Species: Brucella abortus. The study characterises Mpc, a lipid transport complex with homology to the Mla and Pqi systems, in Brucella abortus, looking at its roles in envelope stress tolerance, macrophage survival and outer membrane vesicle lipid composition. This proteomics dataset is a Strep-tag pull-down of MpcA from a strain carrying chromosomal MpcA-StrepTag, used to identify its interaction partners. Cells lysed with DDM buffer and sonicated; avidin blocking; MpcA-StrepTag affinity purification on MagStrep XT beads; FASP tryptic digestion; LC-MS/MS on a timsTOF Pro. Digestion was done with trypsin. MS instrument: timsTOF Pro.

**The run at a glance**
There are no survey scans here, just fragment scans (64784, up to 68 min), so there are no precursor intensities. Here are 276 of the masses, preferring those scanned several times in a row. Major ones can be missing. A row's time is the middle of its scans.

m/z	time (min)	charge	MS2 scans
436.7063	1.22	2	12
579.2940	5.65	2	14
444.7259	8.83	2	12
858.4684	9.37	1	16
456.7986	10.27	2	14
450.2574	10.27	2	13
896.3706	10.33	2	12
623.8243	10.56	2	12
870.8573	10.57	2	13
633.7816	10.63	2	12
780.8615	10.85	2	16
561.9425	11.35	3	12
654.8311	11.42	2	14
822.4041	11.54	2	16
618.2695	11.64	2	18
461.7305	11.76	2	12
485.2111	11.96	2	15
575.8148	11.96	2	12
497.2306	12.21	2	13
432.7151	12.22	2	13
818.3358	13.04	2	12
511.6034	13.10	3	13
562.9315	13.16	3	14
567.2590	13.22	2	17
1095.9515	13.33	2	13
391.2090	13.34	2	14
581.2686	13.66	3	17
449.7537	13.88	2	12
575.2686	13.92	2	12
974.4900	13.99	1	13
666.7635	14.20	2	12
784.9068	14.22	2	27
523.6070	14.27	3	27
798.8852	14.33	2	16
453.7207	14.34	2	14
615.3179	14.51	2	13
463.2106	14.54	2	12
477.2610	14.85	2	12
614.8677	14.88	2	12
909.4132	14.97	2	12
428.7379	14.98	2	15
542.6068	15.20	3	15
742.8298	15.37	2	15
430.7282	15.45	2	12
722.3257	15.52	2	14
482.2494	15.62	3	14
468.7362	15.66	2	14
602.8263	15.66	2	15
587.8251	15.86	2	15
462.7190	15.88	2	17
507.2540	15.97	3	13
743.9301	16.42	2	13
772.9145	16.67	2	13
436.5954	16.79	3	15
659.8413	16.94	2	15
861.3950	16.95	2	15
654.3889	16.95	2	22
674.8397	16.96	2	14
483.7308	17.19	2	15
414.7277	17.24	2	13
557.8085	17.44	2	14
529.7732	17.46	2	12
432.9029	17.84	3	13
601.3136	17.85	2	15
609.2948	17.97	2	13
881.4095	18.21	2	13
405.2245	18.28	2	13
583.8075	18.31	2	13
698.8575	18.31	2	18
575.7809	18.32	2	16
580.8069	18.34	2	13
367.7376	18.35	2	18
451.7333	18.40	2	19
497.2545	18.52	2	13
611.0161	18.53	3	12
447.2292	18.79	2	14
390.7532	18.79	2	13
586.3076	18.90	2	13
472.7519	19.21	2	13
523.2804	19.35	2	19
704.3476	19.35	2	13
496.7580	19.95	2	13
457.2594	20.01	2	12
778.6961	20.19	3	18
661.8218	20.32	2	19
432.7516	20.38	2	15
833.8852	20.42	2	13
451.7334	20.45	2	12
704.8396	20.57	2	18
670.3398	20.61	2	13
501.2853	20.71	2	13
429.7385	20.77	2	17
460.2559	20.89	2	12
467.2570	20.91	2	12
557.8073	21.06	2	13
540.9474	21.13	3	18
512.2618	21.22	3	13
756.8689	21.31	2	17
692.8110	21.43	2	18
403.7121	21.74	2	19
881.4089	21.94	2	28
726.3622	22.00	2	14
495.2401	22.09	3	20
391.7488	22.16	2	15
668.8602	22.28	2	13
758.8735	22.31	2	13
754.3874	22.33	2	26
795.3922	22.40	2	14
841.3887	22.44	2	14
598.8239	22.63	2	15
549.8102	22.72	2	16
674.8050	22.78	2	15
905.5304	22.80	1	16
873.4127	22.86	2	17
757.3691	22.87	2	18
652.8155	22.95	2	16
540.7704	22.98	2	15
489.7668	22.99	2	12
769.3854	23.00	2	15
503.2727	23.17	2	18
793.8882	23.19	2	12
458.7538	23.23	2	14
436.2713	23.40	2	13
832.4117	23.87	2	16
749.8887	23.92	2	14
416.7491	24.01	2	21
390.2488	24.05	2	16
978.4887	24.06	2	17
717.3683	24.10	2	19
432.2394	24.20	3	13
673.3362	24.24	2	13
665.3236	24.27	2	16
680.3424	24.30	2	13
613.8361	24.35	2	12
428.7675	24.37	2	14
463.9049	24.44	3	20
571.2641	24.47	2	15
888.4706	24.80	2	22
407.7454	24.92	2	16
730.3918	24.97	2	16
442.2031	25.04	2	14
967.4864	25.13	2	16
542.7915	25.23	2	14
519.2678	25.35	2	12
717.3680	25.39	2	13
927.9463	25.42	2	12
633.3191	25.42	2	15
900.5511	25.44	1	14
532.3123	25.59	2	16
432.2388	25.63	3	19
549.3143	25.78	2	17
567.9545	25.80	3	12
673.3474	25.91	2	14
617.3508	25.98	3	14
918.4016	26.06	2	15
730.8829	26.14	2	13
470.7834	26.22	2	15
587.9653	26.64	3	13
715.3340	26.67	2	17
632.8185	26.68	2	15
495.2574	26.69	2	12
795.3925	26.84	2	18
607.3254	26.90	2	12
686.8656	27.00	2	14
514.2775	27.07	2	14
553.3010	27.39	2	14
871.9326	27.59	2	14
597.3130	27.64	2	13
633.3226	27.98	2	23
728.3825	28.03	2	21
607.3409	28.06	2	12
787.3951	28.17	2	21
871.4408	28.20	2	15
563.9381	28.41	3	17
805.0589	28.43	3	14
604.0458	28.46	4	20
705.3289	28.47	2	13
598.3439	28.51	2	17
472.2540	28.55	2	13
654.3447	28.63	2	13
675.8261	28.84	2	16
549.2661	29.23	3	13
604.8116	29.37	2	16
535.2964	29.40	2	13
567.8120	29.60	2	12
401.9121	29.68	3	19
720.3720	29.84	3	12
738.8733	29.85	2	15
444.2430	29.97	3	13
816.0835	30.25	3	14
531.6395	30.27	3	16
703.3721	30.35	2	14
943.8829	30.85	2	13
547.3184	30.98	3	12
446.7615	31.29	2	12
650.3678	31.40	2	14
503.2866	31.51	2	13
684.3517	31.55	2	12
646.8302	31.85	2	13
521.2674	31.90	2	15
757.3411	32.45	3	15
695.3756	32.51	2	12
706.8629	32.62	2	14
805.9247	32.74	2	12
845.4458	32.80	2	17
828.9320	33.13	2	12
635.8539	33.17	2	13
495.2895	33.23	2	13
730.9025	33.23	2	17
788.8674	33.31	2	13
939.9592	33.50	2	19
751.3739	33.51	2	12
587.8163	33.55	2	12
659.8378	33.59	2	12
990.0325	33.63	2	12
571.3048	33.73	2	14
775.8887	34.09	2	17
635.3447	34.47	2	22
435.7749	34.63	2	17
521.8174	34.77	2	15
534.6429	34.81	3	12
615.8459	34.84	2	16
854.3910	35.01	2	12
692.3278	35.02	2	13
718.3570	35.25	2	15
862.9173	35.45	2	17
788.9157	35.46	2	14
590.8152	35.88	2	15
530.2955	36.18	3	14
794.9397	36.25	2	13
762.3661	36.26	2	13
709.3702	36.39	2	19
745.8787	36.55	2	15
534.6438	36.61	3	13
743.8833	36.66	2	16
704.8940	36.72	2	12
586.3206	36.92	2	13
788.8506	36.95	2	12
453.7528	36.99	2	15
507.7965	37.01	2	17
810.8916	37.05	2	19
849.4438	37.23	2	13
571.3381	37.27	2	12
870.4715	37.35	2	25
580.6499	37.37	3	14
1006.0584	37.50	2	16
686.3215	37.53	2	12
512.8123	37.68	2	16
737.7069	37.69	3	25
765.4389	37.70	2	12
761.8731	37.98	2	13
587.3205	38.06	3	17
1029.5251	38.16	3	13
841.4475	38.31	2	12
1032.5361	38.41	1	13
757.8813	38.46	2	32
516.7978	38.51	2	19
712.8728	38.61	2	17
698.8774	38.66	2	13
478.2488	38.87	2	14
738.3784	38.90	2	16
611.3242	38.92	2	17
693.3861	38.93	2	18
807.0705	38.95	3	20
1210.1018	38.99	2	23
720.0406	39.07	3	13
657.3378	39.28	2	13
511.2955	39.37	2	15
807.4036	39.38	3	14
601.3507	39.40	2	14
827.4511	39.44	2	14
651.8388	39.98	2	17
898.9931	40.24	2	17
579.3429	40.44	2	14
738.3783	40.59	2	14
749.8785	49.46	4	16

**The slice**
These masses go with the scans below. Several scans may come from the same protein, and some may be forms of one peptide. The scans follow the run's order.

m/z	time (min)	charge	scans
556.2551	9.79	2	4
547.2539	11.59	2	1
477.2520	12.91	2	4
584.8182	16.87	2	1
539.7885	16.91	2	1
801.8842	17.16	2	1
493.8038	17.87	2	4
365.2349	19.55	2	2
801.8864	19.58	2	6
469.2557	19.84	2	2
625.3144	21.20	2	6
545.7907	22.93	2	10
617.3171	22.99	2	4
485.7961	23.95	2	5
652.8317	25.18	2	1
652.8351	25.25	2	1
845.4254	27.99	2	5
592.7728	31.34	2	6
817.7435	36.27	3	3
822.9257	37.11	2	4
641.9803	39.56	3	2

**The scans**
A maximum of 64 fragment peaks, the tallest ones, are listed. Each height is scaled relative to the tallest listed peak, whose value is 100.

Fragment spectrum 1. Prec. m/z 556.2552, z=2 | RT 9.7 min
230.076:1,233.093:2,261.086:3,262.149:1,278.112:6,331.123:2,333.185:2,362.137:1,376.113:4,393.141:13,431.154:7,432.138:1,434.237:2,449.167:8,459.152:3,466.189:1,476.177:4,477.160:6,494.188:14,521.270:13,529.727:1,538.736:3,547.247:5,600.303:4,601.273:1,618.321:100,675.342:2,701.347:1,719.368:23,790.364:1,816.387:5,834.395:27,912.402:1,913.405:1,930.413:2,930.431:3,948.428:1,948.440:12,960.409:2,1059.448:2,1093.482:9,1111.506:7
Candidates, best first:
1) YNDTPSTASR - almost certain
From: 3-oxoacyl-[acyl-carrier-protein] synthase 1 (fabB, Q57A94)
Peaks accounted for: internal ND 230.076 | b2-NH3 261.086 | y2 262.149 | b2 278.112 | internal NDT 331.123 | y3 333.185 | b3-NH3 376.113 | b3 393.141 | y4 434.237 | b4-H2O 476.177 | b4-NH3 477.160 | b4 494.188 | y5 521.270 | p-H2O^2 547.247 | y6 618.321 | y7 719.368 | y8-H2O 816.387 | y8 834.395 | y9-H2O 930.431 | y9 948.440 | p 1111.506

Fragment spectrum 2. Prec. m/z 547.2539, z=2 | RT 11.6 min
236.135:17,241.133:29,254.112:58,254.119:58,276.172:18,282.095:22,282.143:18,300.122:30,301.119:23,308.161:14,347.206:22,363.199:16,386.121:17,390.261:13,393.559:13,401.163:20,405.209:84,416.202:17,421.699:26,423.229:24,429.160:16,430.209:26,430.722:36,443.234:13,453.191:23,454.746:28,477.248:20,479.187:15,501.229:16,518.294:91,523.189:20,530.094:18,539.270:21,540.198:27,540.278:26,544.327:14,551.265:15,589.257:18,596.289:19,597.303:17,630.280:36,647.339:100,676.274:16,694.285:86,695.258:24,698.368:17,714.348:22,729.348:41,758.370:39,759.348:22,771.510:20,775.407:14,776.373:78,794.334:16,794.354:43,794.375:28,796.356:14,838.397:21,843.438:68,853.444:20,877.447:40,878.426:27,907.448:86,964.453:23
Candidates, best first:
1) ESTEEIETR - almost certain
From: Uncharacterized protein (BruAb2_0632, Q577Z1)
Peaks accounted for: y2 276.172 | b3-H2O 300.122 | y3 405.209 | b4-H2O 429.160 | y7-H2O^2 430.209 | y4 518.294 | y5 647.339 | y6-H2O 758.370 | y6-NH3 759.348 | y6 776.373 | y8 964.453

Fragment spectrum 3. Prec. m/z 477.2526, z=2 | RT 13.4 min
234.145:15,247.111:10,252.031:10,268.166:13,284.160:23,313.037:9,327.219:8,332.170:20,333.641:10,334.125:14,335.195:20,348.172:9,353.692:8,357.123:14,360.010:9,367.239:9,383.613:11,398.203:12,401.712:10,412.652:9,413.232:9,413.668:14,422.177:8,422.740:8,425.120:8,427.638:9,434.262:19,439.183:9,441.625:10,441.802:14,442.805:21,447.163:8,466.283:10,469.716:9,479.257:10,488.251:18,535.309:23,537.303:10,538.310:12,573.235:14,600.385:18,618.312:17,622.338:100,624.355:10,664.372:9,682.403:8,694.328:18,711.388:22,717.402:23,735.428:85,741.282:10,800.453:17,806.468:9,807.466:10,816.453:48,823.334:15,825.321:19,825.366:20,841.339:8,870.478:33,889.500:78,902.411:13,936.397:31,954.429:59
Candidates, best first:
1) M[Oxidation]ALSTVTSK - almost certain
From: 3-oxoacyl-[acyl-carrier-protein] synthase 1 (fabB, Q57A94)
Peaks accounted for: y2 234.145 | b3-CH4SO 268.166 | b3 332.170 | y3 335.195 | y4 434.262 | y5 535.309 | y6 622.338 | y7-H2O 717.402 | y7 735.428 | y8 806.468

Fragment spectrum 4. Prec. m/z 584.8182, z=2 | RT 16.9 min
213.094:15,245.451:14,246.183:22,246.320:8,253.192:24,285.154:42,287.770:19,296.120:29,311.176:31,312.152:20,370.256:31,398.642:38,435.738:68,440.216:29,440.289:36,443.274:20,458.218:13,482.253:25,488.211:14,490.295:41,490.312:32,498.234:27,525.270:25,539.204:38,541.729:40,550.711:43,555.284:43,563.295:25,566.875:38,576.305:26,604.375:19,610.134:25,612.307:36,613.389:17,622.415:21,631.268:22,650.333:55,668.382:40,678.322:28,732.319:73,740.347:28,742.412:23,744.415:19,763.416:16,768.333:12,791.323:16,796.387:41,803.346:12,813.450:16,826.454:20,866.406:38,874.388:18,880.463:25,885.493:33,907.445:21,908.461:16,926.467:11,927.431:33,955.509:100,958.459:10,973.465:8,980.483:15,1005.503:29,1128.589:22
Candidates, best first:
1) NVAAAEAAGAPVK - highly likely
From: 3-oxo-tetronate kinase (BruAb2_0144, Q579U4)
Peaks accounted for: y2 246.183 | b3 285.154 | p-NH3^2 576.305 | y8 742.412 | y9 813.450 | y11 955.509 | b12-NH3 1005.503

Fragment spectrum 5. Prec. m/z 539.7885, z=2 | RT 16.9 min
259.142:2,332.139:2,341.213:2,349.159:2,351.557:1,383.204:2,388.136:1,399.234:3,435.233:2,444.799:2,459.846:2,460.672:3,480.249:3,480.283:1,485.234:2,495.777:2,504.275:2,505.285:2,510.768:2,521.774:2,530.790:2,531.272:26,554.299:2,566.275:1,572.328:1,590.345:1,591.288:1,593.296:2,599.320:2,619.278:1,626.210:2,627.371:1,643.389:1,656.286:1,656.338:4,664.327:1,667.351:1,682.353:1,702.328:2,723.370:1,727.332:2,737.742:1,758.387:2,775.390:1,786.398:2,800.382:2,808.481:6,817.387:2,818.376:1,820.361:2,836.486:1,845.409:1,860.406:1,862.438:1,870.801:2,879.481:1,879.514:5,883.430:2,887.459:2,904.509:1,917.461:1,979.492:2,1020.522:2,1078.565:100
Candidates, best first:
1) RLEAEGFTR - highly likely
From: 3-oxo-tetronate kinase (BruAb2_0144, Q579U4)
Peaks accounted for: y2-NH3 259.142 | b3 399.234 | y4 480.249 | p-H2O^2 530.790 | p-NH3^2 531.272 | y5-H2O 591.288 | b5 599.320 | b6 656.338 | p 1078.565

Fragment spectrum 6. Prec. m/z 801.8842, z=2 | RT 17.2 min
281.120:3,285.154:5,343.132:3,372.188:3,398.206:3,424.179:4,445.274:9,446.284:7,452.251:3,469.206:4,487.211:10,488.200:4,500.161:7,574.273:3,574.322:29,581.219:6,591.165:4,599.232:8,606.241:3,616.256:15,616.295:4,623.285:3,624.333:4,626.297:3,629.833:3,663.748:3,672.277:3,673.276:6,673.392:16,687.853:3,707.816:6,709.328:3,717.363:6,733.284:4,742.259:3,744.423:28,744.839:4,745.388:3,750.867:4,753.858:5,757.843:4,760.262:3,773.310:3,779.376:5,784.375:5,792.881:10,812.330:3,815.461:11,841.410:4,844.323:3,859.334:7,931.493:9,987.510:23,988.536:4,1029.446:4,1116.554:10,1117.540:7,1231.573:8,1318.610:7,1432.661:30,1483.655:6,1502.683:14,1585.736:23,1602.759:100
Candidates, best first:
1) VANSDEGN[Deamidated]AAVEQAVK - almost certain
From: Serine hydroxymethyltransferase (glyA, Q57DY5)
Peaks accounted for: b3 285.154 | b4 372.188 | y4 445.274 | b5-H2O 469.206 | b5 487.211 | y5 574.322 | b6-NH3 599.232 | b6 616.256 | y12^2 616.295 | b7 673.276 | y6 673.392 | y14-H2O^2 707.816 | y7 744.423 | p-H2O^2 792.881 | y8 815.461 | b9 859.334 | y10 987.510 | b11 1029.446 | y11 1116.554 | y12 1231.573 | y13 1318.610 | y14 1432.661 | p 1602.759

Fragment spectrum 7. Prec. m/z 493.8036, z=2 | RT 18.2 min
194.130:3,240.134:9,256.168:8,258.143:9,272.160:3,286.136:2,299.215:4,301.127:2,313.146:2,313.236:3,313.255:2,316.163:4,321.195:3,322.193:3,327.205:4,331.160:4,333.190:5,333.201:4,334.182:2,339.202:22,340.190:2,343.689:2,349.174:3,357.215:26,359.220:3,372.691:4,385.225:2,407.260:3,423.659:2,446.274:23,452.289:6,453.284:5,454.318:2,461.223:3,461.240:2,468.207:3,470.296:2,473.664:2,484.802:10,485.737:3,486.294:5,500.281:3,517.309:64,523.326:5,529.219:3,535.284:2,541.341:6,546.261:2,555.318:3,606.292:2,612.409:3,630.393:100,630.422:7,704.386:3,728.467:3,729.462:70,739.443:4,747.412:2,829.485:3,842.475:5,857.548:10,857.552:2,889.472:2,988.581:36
Candidates, best first:
1) EKVIALTGR - almost certain
From: Serine hydroxymethyltransferase (glyA, Q57DY5)
Peaks accounted for: b2-H2O 240.134 | b2 258.143 | internal LTG 272.160 | y3-NH3 316.163 | y3 333.190 | b3-H2O 339.202 | b3-NH3 340.190 | b3 357.215 | y4 446.274 | b4-H2O 452.289 | b4 470.296 | p-H2O^2 484.802 | y5-NH3 500.281 | y5 517.309 | b5-H2O 523.326 | b5 541.341 | y6 630.393 | y7 729.462 | y8 857.552

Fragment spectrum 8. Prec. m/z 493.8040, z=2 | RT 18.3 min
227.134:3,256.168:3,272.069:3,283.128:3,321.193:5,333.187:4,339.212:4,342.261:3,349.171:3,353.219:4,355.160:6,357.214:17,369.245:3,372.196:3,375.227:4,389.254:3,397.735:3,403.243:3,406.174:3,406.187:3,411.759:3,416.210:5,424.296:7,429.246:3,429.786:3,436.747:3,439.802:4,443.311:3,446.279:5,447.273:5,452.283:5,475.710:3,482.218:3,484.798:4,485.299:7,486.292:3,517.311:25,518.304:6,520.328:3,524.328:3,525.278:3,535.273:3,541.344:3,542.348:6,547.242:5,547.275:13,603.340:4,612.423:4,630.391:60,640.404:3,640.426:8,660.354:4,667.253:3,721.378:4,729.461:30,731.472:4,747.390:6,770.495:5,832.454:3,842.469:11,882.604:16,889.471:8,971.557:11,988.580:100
Same precursor as scan 7 and at about the same time. Recurring here: scan 7's b3, b5, y3, y4, y5, y6 and y7.
Candidates, best first:
1) EKVIALTGR - almost certain
From: Serine hydroxymethyltransferase (glyA, Q57DY5)
Peaks accounted for: y3 333.187 | b3 357.214 | b8-H2O^2 397.735 | y4-NH3 429.246 | y4 446.279 | b4-H2O 452.283 | p-H2O^2 484.798 | p-NH3^2 485.299 | y5 517.311 | b5 541.344 | y6 630.391 | y7 729.461

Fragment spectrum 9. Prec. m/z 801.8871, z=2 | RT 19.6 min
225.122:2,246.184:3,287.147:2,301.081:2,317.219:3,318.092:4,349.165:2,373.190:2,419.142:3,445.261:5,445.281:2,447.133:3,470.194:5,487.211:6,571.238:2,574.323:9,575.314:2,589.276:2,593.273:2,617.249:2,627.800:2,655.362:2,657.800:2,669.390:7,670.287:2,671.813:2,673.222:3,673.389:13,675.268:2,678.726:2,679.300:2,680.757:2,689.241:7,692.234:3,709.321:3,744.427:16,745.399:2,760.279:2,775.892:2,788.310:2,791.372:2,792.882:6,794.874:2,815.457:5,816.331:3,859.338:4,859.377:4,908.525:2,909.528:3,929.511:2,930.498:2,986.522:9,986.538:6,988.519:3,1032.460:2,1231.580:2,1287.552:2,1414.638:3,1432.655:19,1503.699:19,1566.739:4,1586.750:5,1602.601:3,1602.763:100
Same precursor as scan 6, but 2 min later. A modification may sit on another residue here, which would move the fragments between the two sites. Recurring here: scan 6's b9, y4, y5, y6, y7, y8 and y14.
Candidates, best first:
1) VAN[Deamidated]SDEGNAAVEQAVK - more likely than not
From: Serine hydroxymethyltransferase (glyA, Q57DY5), if the peptide is right
Peaks accounted for: y2 246.184 | y3 317.219 | internal N[Deamidated]SD 318.092 | y4 445.281 | b5-H2O 470.194 | y5 574.323 | b6 617.249 | y6 673.389 | y7 744.427 | b8 788.310 | p-H2O^2 792.882 | y8 815.457 | b9 859.338 | y9 929.511 | y10 986.522 | y14-H2O 1414.638 | y14 1432.655 | y15 1503.699 | p 1602.763

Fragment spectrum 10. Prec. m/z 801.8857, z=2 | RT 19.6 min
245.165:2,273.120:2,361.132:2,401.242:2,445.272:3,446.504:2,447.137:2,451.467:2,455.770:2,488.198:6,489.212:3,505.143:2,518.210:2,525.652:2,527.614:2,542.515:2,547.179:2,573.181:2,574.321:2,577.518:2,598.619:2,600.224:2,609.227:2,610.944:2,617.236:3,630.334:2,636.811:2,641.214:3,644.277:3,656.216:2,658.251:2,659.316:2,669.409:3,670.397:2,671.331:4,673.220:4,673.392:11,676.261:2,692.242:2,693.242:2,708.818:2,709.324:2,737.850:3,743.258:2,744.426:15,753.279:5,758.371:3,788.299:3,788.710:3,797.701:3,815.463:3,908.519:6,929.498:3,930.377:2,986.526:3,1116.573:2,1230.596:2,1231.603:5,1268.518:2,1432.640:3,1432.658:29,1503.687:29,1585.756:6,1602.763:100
The same precursor as scan 6, but 2 min later. A modification may sit on another residue here, which would move the fragments between the two sites. The peaks in common include that scan's y4, y5, y6, y7, y8 and y14.
Candidates, best first:
1) VAN[Deamidated]SDEGNAAVEQAVK - almost certain
From: Serine hydroxymethyltransferase (glyA, Q57DY5)
Peaks accounted for: y4 445.272 | internal N[Deamidated]SDE 447.137 | b5 488.198 | y5 574.321 | b6 617.236 | y13^2 659.316 | y6 673.392 | y7 744.426 | b8 788.299 | y8 815.463 | y9 929.498 | b10 930.377 | y10 986.526 | y12 1230.596 | b13-H2O 1268.518 | y14 1432.658 | y15 1503.687 | p 1602.763

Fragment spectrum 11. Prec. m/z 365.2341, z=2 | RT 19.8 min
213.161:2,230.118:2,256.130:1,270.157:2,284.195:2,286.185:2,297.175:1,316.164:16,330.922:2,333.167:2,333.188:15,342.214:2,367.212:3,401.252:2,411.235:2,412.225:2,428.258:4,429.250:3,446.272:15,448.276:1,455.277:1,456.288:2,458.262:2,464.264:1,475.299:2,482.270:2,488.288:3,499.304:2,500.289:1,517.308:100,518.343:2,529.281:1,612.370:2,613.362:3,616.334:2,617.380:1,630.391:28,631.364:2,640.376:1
Relative to scan 7, the neutral mass is about 257.14 Da lighter. Recurring here: scan 7's y3, y4, y5 and y6. Shifted by that mass: scan 7's b4 to 213.161 (b2 here), b5 to 284.195 (b3 here).
Candidates, best first:
1) VIALTGR - almost certain
From: Serine hydroxymethyltransferase (glyA, Q57DY5)
Peaks accounted for: b2 213.161 | b3 284.195 | y3-NH3 316.164 | y3 333.188 | y4-H2O 428.258 | y4-NH3 429.250 | y4 446.272 | y5-H2O 499.304 | y5 517.308 | y6-NH3 613.362 | y6 630.391

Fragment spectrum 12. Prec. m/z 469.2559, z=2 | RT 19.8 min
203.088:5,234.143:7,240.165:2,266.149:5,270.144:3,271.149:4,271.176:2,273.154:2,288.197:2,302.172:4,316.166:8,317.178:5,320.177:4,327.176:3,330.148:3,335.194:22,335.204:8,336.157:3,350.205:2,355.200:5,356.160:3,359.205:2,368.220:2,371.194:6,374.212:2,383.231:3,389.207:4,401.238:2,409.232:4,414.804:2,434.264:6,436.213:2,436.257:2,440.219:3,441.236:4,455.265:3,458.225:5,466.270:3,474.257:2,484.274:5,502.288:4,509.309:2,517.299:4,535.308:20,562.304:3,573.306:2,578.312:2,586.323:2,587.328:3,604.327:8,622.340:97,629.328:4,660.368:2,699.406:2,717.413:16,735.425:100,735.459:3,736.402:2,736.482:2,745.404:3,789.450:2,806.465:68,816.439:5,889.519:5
Against scan 3, the neutral mass is about 15.99 Da lighter. The peaks in common include scan 3's y2, y3, y4, y5, y6, y7 and y8.
Candidates, best first:
1) MALSTVTSK - almost certain
From: 3-oxoacyl-[acyl-carrier-protein] synthase 1 (fabB, Q57A94)
Peaks accounted for: b2 203.088 | y2 234.143 | internal LST 302.172 | b3 316.166 | y3-H2O 317.178 | y3 335.194 | y7-H2O^2 359.205 | y7^2 368.220 | internal STVT 389.207 | internal LSTV 401.238 | y4 434.264 | y5-H2O 517.299 | y5 535.308 | y6-H2O 604.327 | y6 622.340 | y7-H2O 717.413 | y7 735.425 | y8-NH3 789.450 | y8 806.465

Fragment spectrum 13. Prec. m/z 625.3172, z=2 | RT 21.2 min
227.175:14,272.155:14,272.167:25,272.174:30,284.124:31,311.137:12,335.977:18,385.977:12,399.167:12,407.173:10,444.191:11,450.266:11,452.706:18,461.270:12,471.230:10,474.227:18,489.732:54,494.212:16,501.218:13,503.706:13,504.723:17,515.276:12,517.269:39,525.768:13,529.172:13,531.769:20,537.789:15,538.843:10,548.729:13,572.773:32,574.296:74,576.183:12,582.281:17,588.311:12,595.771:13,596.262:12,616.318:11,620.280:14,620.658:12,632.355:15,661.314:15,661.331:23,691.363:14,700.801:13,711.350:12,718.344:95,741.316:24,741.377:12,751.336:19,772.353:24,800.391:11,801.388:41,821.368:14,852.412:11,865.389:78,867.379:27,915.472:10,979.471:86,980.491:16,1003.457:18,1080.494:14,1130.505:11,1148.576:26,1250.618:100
Candidates, best first:
1) TGIIM[Oxidation]GSGGPSTR - almost certain
From: 3-oxoacyl-[acyl-carrier-protein] synthase 1 (fabB, Q57A94)
Peaks accounted for: y10^2 489.732 | y5 517.269 | y6 574.296 | p-H2O^2 616.318 | y7 661.331 | y8 718.344 | b9-H2O 772.353 | y9-CH4SO 801.388 | y9 865.389 | y12 1148.576

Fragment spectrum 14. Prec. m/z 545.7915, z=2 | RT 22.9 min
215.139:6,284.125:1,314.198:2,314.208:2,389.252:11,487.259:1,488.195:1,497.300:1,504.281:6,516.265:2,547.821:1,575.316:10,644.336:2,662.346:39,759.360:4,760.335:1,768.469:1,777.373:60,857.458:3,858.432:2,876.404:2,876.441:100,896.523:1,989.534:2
Candidates, best first:
1) TIVDSADITR - almost certain
From: 3-oxoacyl-[acyl-carrier-protein] synthase 1 (fabB, Q57A94)
Peaks accounted for: b2 215.139 | b3 314.208 | y3 389.252 | y4-NH3 487.259 | y4 504.281 | b5 516.265 | y5 575.316 | y6-H2O 644.336 | y6 662.346 | y7-H2O 759.360 | y7 777.373 | y8-H2O 858.432 | y8 876.441 | y9 989.534

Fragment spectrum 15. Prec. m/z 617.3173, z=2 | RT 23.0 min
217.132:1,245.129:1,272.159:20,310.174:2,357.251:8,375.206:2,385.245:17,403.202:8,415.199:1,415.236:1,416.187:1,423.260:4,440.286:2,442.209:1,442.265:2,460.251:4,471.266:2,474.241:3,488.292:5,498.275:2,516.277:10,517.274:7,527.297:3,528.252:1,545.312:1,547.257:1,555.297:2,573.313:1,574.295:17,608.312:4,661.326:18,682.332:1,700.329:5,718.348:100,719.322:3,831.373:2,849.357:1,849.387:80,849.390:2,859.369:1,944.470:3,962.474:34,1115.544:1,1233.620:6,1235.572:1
Compared with scan 13, this peptide measures about 16.00 Da lighter. The peaks in common include that scan's y5, y6, y7 and y8. Moved by the same mass: that scan's y9 to 849.390.
Candidates, best first:
1) TGIIMGSGGPSTR - almost certain
From: 3-oxoacyl-[acyl-carrier-protein] synthase 1 (fabB, Q57A94)
Peaks accounted for: b3 272.159 | a4 357.251 | b4 385.245 | internal GIIM 415.236 | y4 460.251 | b5-H2O 498.275 | y5 517.274 | a6 545.312 | b6-H2O 555.297 | b6 573.313 | y6 574.295 | p-H2O^2 608.312 | y7 661.326 | y8 718.348 | y9-H2O 831.373 | y9 849.390 | y10-H2O 944.470 | y10 962.474 | y12-NH3 1115.544 | p 1233.620

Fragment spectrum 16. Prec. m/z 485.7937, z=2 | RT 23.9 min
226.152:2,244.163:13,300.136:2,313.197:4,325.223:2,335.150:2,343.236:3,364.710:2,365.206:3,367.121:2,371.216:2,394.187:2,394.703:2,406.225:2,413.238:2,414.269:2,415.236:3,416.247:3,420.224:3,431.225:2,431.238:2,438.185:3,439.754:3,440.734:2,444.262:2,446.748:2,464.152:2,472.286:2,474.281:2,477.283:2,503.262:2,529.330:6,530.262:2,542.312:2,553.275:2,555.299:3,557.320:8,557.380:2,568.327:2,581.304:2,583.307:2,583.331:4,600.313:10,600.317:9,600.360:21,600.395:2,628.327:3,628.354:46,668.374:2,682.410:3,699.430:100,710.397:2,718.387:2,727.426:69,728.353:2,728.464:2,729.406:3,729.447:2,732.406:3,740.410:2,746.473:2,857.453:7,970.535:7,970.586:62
Candidates, best first:
1) RVGPFAVPK - highly likely
From: 3-oxoacyl-[acyl-carrier-protein] synthase 1 (fabB, Q57A94)
Peaks accounted for: y2-H2O 226.152 | y2 244.163 | b3 313.197 | y3-H2O 325.223 | y3 343.236 | y4 414.269 | p-NH3^2 477.283 | b5 557.320 | a6 600.360 | b6 628.354 | a7 699.430 | b7-NH3 710.397 | b7 727.426 | p 970.586

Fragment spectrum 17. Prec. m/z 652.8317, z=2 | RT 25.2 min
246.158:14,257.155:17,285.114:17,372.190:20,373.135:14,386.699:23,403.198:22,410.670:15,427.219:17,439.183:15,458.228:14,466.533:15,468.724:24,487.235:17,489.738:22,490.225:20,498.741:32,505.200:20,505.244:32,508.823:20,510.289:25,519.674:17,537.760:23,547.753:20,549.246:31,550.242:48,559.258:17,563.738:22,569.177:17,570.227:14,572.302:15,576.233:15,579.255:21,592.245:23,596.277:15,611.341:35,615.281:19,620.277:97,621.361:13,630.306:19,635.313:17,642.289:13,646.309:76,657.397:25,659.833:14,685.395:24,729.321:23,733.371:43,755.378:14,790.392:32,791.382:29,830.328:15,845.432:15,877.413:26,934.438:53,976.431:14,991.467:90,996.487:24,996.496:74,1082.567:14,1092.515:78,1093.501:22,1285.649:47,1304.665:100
Candidates, best first:
1) LVTGGSGLADGMAR - highly likely
From: 3-oxo-tetronate kinase (BruAb2_0144, Q579U4)
Peaks accounted for: y2 246.158 | y8-H2O^2 386.699 | y11-H2O^2 487.235 | y12-H2O^2 537.760 | y5 549.246 | b7 572.302 | y6 620.277 | a8 657.397 | b8 685.395 | y7 733.371 | y8 790.392 | y9 877.413 | y10 934.438 | y11 991.467 | y12 1092.515 | p 1304.665

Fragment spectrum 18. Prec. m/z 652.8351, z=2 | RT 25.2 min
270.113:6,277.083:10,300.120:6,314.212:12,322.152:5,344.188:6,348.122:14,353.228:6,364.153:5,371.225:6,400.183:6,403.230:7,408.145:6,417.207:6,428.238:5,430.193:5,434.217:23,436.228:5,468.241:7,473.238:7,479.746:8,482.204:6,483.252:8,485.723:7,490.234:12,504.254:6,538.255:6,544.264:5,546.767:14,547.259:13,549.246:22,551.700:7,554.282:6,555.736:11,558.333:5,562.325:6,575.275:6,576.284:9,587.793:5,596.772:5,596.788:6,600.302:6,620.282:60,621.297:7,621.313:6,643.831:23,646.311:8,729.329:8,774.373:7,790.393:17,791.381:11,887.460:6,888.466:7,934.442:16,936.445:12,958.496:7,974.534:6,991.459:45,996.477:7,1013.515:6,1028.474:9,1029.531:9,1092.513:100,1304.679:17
The same precursor as scan 17 and at about the same time. The peaks in common include scan 17's y5, y6, y8, y10, y11 and y12.
Candidates, best first:
1) LVTGGSGLADGMAR - almost certain
From: 3-oxo-tetronate kinase (BruAb2_0144, Q579U4)
Peaks accounted for: b3 314.212 | b4 371.225 | y4 434.217 | y12-NH3^2 538.255 | y12^2 546.767 | y5 549.246 | y6 620.282 | p-H2O^2 643.831 | y8 790.393 | y10 934.442 | y11 991.459 | y12 1092.513
Probably co-isolated: M[Oxidation]EAALQAGDLDR (2+, m/z 653.31): b3 348.122 | y3 403.230 | y5 575.275 | y7 774.373 | y8 887.460 | y9 958.496 | y10 1029.531

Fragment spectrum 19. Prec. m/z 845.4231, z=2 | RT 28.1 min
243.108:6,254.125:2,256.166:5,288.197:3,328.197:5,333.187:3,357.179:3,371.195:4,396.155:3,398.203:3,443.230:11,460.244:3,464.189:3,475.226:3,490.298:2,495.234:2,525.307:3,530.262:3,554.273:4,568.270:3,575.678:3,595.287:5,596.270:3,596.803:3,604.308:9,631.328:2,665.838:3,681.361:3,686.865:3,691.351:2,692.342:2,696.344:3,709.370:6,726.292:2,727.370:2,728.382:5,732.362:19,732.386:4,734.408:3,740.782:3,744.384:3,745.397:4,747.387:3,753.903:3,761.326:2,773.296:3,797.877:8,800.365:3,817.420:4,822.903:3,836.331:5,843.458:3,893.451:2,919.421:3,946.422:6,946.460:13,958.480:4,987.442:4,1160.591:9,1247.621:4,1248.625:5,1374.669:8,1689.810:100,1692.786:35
Candidates, best first:
1) AGNISSTIVDQGSDAVR - almost certain
From: 3-oxo-tetronate kinase (BruAb2_0144, Q579U4)
Peaks accounted for: b3 243.108 | y3-NH3 328.197 | b5 443.230 | y4 460.244 | b6 530.262 | y6 604.308 | b8-NH3 727.370 | y7 732.362 | b8 744.384 | b9 843.458 | y9 946.460 | b10 958.480 | y11 1160.591 | y12 1247.621 | y12+i 1248.625

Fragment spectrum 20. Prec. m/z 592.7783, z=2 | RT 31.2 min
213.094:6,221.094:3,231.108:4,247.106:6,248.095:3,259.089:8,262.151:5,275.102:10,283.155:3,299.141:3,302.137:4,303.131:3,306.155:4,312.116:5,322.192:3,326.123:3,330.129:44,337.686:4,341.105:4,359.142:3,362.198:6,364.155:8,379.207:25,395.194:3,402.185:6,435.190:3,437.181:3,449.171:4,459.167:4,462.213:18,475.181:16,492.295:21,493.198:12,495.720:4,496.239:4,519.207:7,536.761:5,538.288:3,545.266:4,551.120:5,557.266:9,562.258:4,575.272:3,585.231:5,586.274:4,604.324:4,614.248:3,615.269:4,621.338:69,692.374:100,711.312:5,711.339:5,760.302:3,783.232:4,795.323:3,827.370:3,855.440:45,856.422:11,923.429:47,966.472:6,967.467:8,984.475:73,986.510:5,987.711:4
Candidates, best first:
1) AEEYAELGFR - highly likely
From: 3-oxoacyl-[acyl-carrier-protein] synthase 1 (fabB, Q57A94)
Peaks accounted for: a3 302.137 | b3-H2O 312.116 | y2 322.192 | b3 330.129 | y6-H2O^2 337.686 | y3 379.207 | b4-H2O 475.181 | y4 492.295 | b4 493.198 | y9^2 557.266 | y5 621.338 | y6 692.374 | y7 855.440 | y8-H2O 966.472 | y8-NH3 967.467 | y8 984.475

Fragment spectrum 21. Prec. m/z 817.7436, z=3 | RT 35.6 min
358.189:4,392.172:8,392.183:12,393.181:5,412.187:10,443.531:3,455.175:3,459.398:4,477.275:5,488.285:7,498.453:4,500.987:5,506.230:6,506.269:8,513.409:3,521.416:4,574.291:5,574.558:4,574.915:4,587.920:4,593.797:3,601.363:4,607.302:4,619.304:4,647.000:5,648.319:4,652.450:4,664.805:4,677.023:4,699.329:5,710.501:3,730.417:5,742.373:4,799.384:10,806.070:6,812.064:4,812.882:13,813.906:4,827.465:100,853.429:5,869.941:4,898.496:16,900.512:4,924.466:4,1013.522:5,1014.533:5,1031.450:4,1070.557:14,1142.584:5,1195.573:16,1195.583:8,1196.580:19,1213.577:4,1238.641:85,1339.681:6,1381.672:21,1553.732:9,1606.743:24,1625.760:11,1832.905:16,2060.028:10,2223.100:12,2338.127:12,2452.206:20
Candidates, best first:
1) IDYINPHATSTPAGDAPEIEAIR - almost certain
From: 3-oxoacyl-[acyl-carrier-protein] synthase 1 (fabB, Q57A94)
Peaks accounted for: b3 392.183 | y4 488.285 | y5 601.363 | b11^2 607.302 | b5 619.304 | b6-NH3 699.329 | y6 730.417 | p-NH3^3 812.064 | b16^2 812.882 | y7 827.465 | b7 853.429 | y8 898.496 | b8 924.466 | y9 1013.522 | y9+i 1014.533 | y10 1070.557 | b11-H2O 1195.573 | b11-NH3 1196.580 | b11 1213.577 | y12 1238.641 | y13 1339.681 | b13 1381.672 | b15 1553.732 | b16-H2O 1606.743 | y18 1832.905 | y20 2060.028 | y21 2223.100 | y22 2338.127

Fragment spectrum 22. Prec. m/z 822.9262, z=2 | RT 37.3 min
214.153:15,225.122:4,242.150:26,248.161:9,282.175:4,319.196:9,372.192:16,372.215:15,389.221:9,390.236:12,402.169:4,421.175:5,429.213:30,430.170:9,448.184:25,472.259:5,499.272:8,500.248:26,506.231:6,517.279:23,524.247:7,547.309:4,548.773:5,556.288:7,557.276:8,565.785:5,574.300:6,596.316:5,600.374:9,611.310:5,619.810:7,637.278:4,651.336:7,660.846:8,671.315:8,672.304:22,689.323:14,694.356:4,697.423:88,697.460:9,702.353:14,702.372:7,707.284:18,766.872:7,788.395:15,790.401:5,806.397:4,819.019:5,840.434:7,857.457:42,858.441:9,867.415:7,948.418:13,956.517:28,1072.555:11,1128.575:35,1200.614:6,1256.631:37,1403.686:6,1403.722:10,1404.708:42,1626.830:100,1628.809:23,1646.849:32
Candidates, best first:
1) QIFGAGDVC[Carbamidomethyl]PPIAATK - almost certain
From: 3-oxoacyl-[acyl-carrier-protein] synthase 1 (fabB, Q57A94)
Peaks accounted for: a2 214.153 | b2-NH3 225.122 | b2 242.150 | y2 248.161 | y3 319.196 | b3-NH3 372.192 | b3 389.221 | y4 390.236 | b4-NH3 429.213 | b5-H2O 499.272 | b5-NH3 500.248 | b5 517.279 | b6-H2O 556.288 | b6-NH3 557.276 | b6 574.300 | y6 600.374 | y13-H2O^2 619.810 | b7-H2O 671.315 | b7-NH3 672.304 | b7 689.323 | y7 697.423 | y14^2 702.353 | b8 788.395 | y8-NH3 840.434 | y8 857.457 | b9 948.418 | y9 956.517 | y11 1128.575 | y13 1256.631 | y14 1403.686

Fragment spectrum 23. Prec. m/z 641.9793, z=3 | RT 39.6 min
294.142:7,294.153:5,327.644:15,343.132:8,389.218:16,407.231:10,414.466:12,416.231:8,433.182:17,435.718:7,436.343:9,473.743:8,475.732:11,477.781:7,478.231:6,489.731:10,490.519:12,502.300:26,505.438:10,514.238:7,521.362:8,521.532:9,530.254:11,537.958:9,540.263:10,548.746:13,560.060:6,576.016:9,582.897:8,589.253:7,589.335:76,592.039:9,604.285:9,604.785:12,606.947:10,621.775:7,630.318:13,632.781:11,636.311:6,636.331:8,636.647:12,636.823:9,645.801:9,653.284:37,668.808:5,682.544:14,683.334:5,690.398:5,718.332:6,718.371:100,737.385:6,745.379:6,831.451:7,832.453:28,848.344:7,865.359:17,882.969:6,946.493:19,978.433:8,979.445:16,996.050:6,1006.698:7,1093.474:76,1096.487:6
Candidates, best first:
1) C[Carbamidomethyl]QVHGAPDIDIESLVDR - almost certain
From: 3-oxoacyl-[acyl-carrier-protein] synthase 1 (fabB, Q57A94)
Peaks accounted for: y3 389.218 | y7-H2O^2 407.231 | y7^2 416.231 | b8^2 433.182 | y8^2 473.743 | b9^2 489.731 | y4 502.300 | y5 589.335 | p-NH3^3 636.311 | y11^2 636.331 | p-NH3^3+i 636.647 | b6 653.284 | y6 718.371 | y7 831.451 | b8-NH3 848.344 | b8 865.359 | y8 946.493 | b9 978.433 | b10 1093.474

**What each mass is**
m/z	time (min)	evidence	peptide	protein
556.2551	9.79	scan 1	YNDTPSTASR	fabB
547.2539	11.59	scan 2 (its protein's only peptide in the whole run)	ESTEEIETR	Uncharacterized protein (Q577Z1) (rests on one peptide)
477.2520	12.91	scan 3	M[Oxidation]ALSTVTSK	fabB
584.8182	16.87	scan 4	NVAAAEAAGAPVK	3-oxo-tetronate kinase (Q579U4)
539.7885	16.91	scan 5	RLEAEGFTR	3-oxo-tetronate kinase (Q579U4)
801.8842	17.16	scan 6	VANSDEGN[Deamidated]AAVEQAVK	glyA
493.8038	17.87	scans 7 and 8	EKVIALTGR	glyA
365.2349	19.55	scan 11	VIALTGR	glyA
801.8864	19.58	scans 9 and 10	VAN[Deamidated]SDEGNAAVEQAVK	glyA
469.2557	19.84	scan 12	MALSTVTSK	fabB
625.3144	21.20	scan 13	TGIIM[Oxidation]GSGGPSTR	fabB
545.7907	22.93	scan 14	TIVDSADITR	fabB
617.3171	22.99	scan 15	TGIIMGSGGPSTR	fabB
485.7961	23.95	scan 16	RVGPFAVPK	fabB
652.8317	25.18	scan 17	LVTGGSGLADGMAR	3-oxo-tetronate kinase (Q579U4)
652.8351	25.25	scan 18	LVTGGSGLADGMAR	3-oxo-tetronate kinase (Q579U4)
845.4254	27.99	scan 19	AGNISSTIVDQGSDAVR	3-oxo-tetronate kinase (Q579U4)
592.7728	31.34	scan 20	AEEYAELGFR	fabB
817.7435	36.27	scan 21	IDYINPHATSTPAGDAPEIEAIR	fabB
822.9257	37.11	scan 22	QIFGAGDVC[Carbamidomethyl]PPIAATK	fabB
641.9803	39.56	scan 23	C[Carbamidomethyl]QVHGAPDIDIESLVDR	fabB

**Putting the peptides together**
- Scans 1, 3, 12, 13, 14, 15, 16, 20, 21, 22 and 23: 9 peptides of 3-oxoacyl-[acyl-carrier-protein] synthase 1 (fabB, Q57A94). These scans cover residues 36-62, 98-120, 126-134, 209-218 and 281-328 of its 407 residues.
- Scans 4, 5, 17, 18 and 19: 4 peptides of 3-oxo-tetronate kinase (BruAb2_0144, Q579U4). These scans cover residues 165-181, 217-230, 239-251 and 347-355 of its 424 residues.
- Scans 6, 7, 8, 10 and 11: 3 peptides of Serine hydroxymethyltransferase (glyA, Q57DY5). These scans cover residues 406-430 of its 438 residues. Scan 9 may belong here too.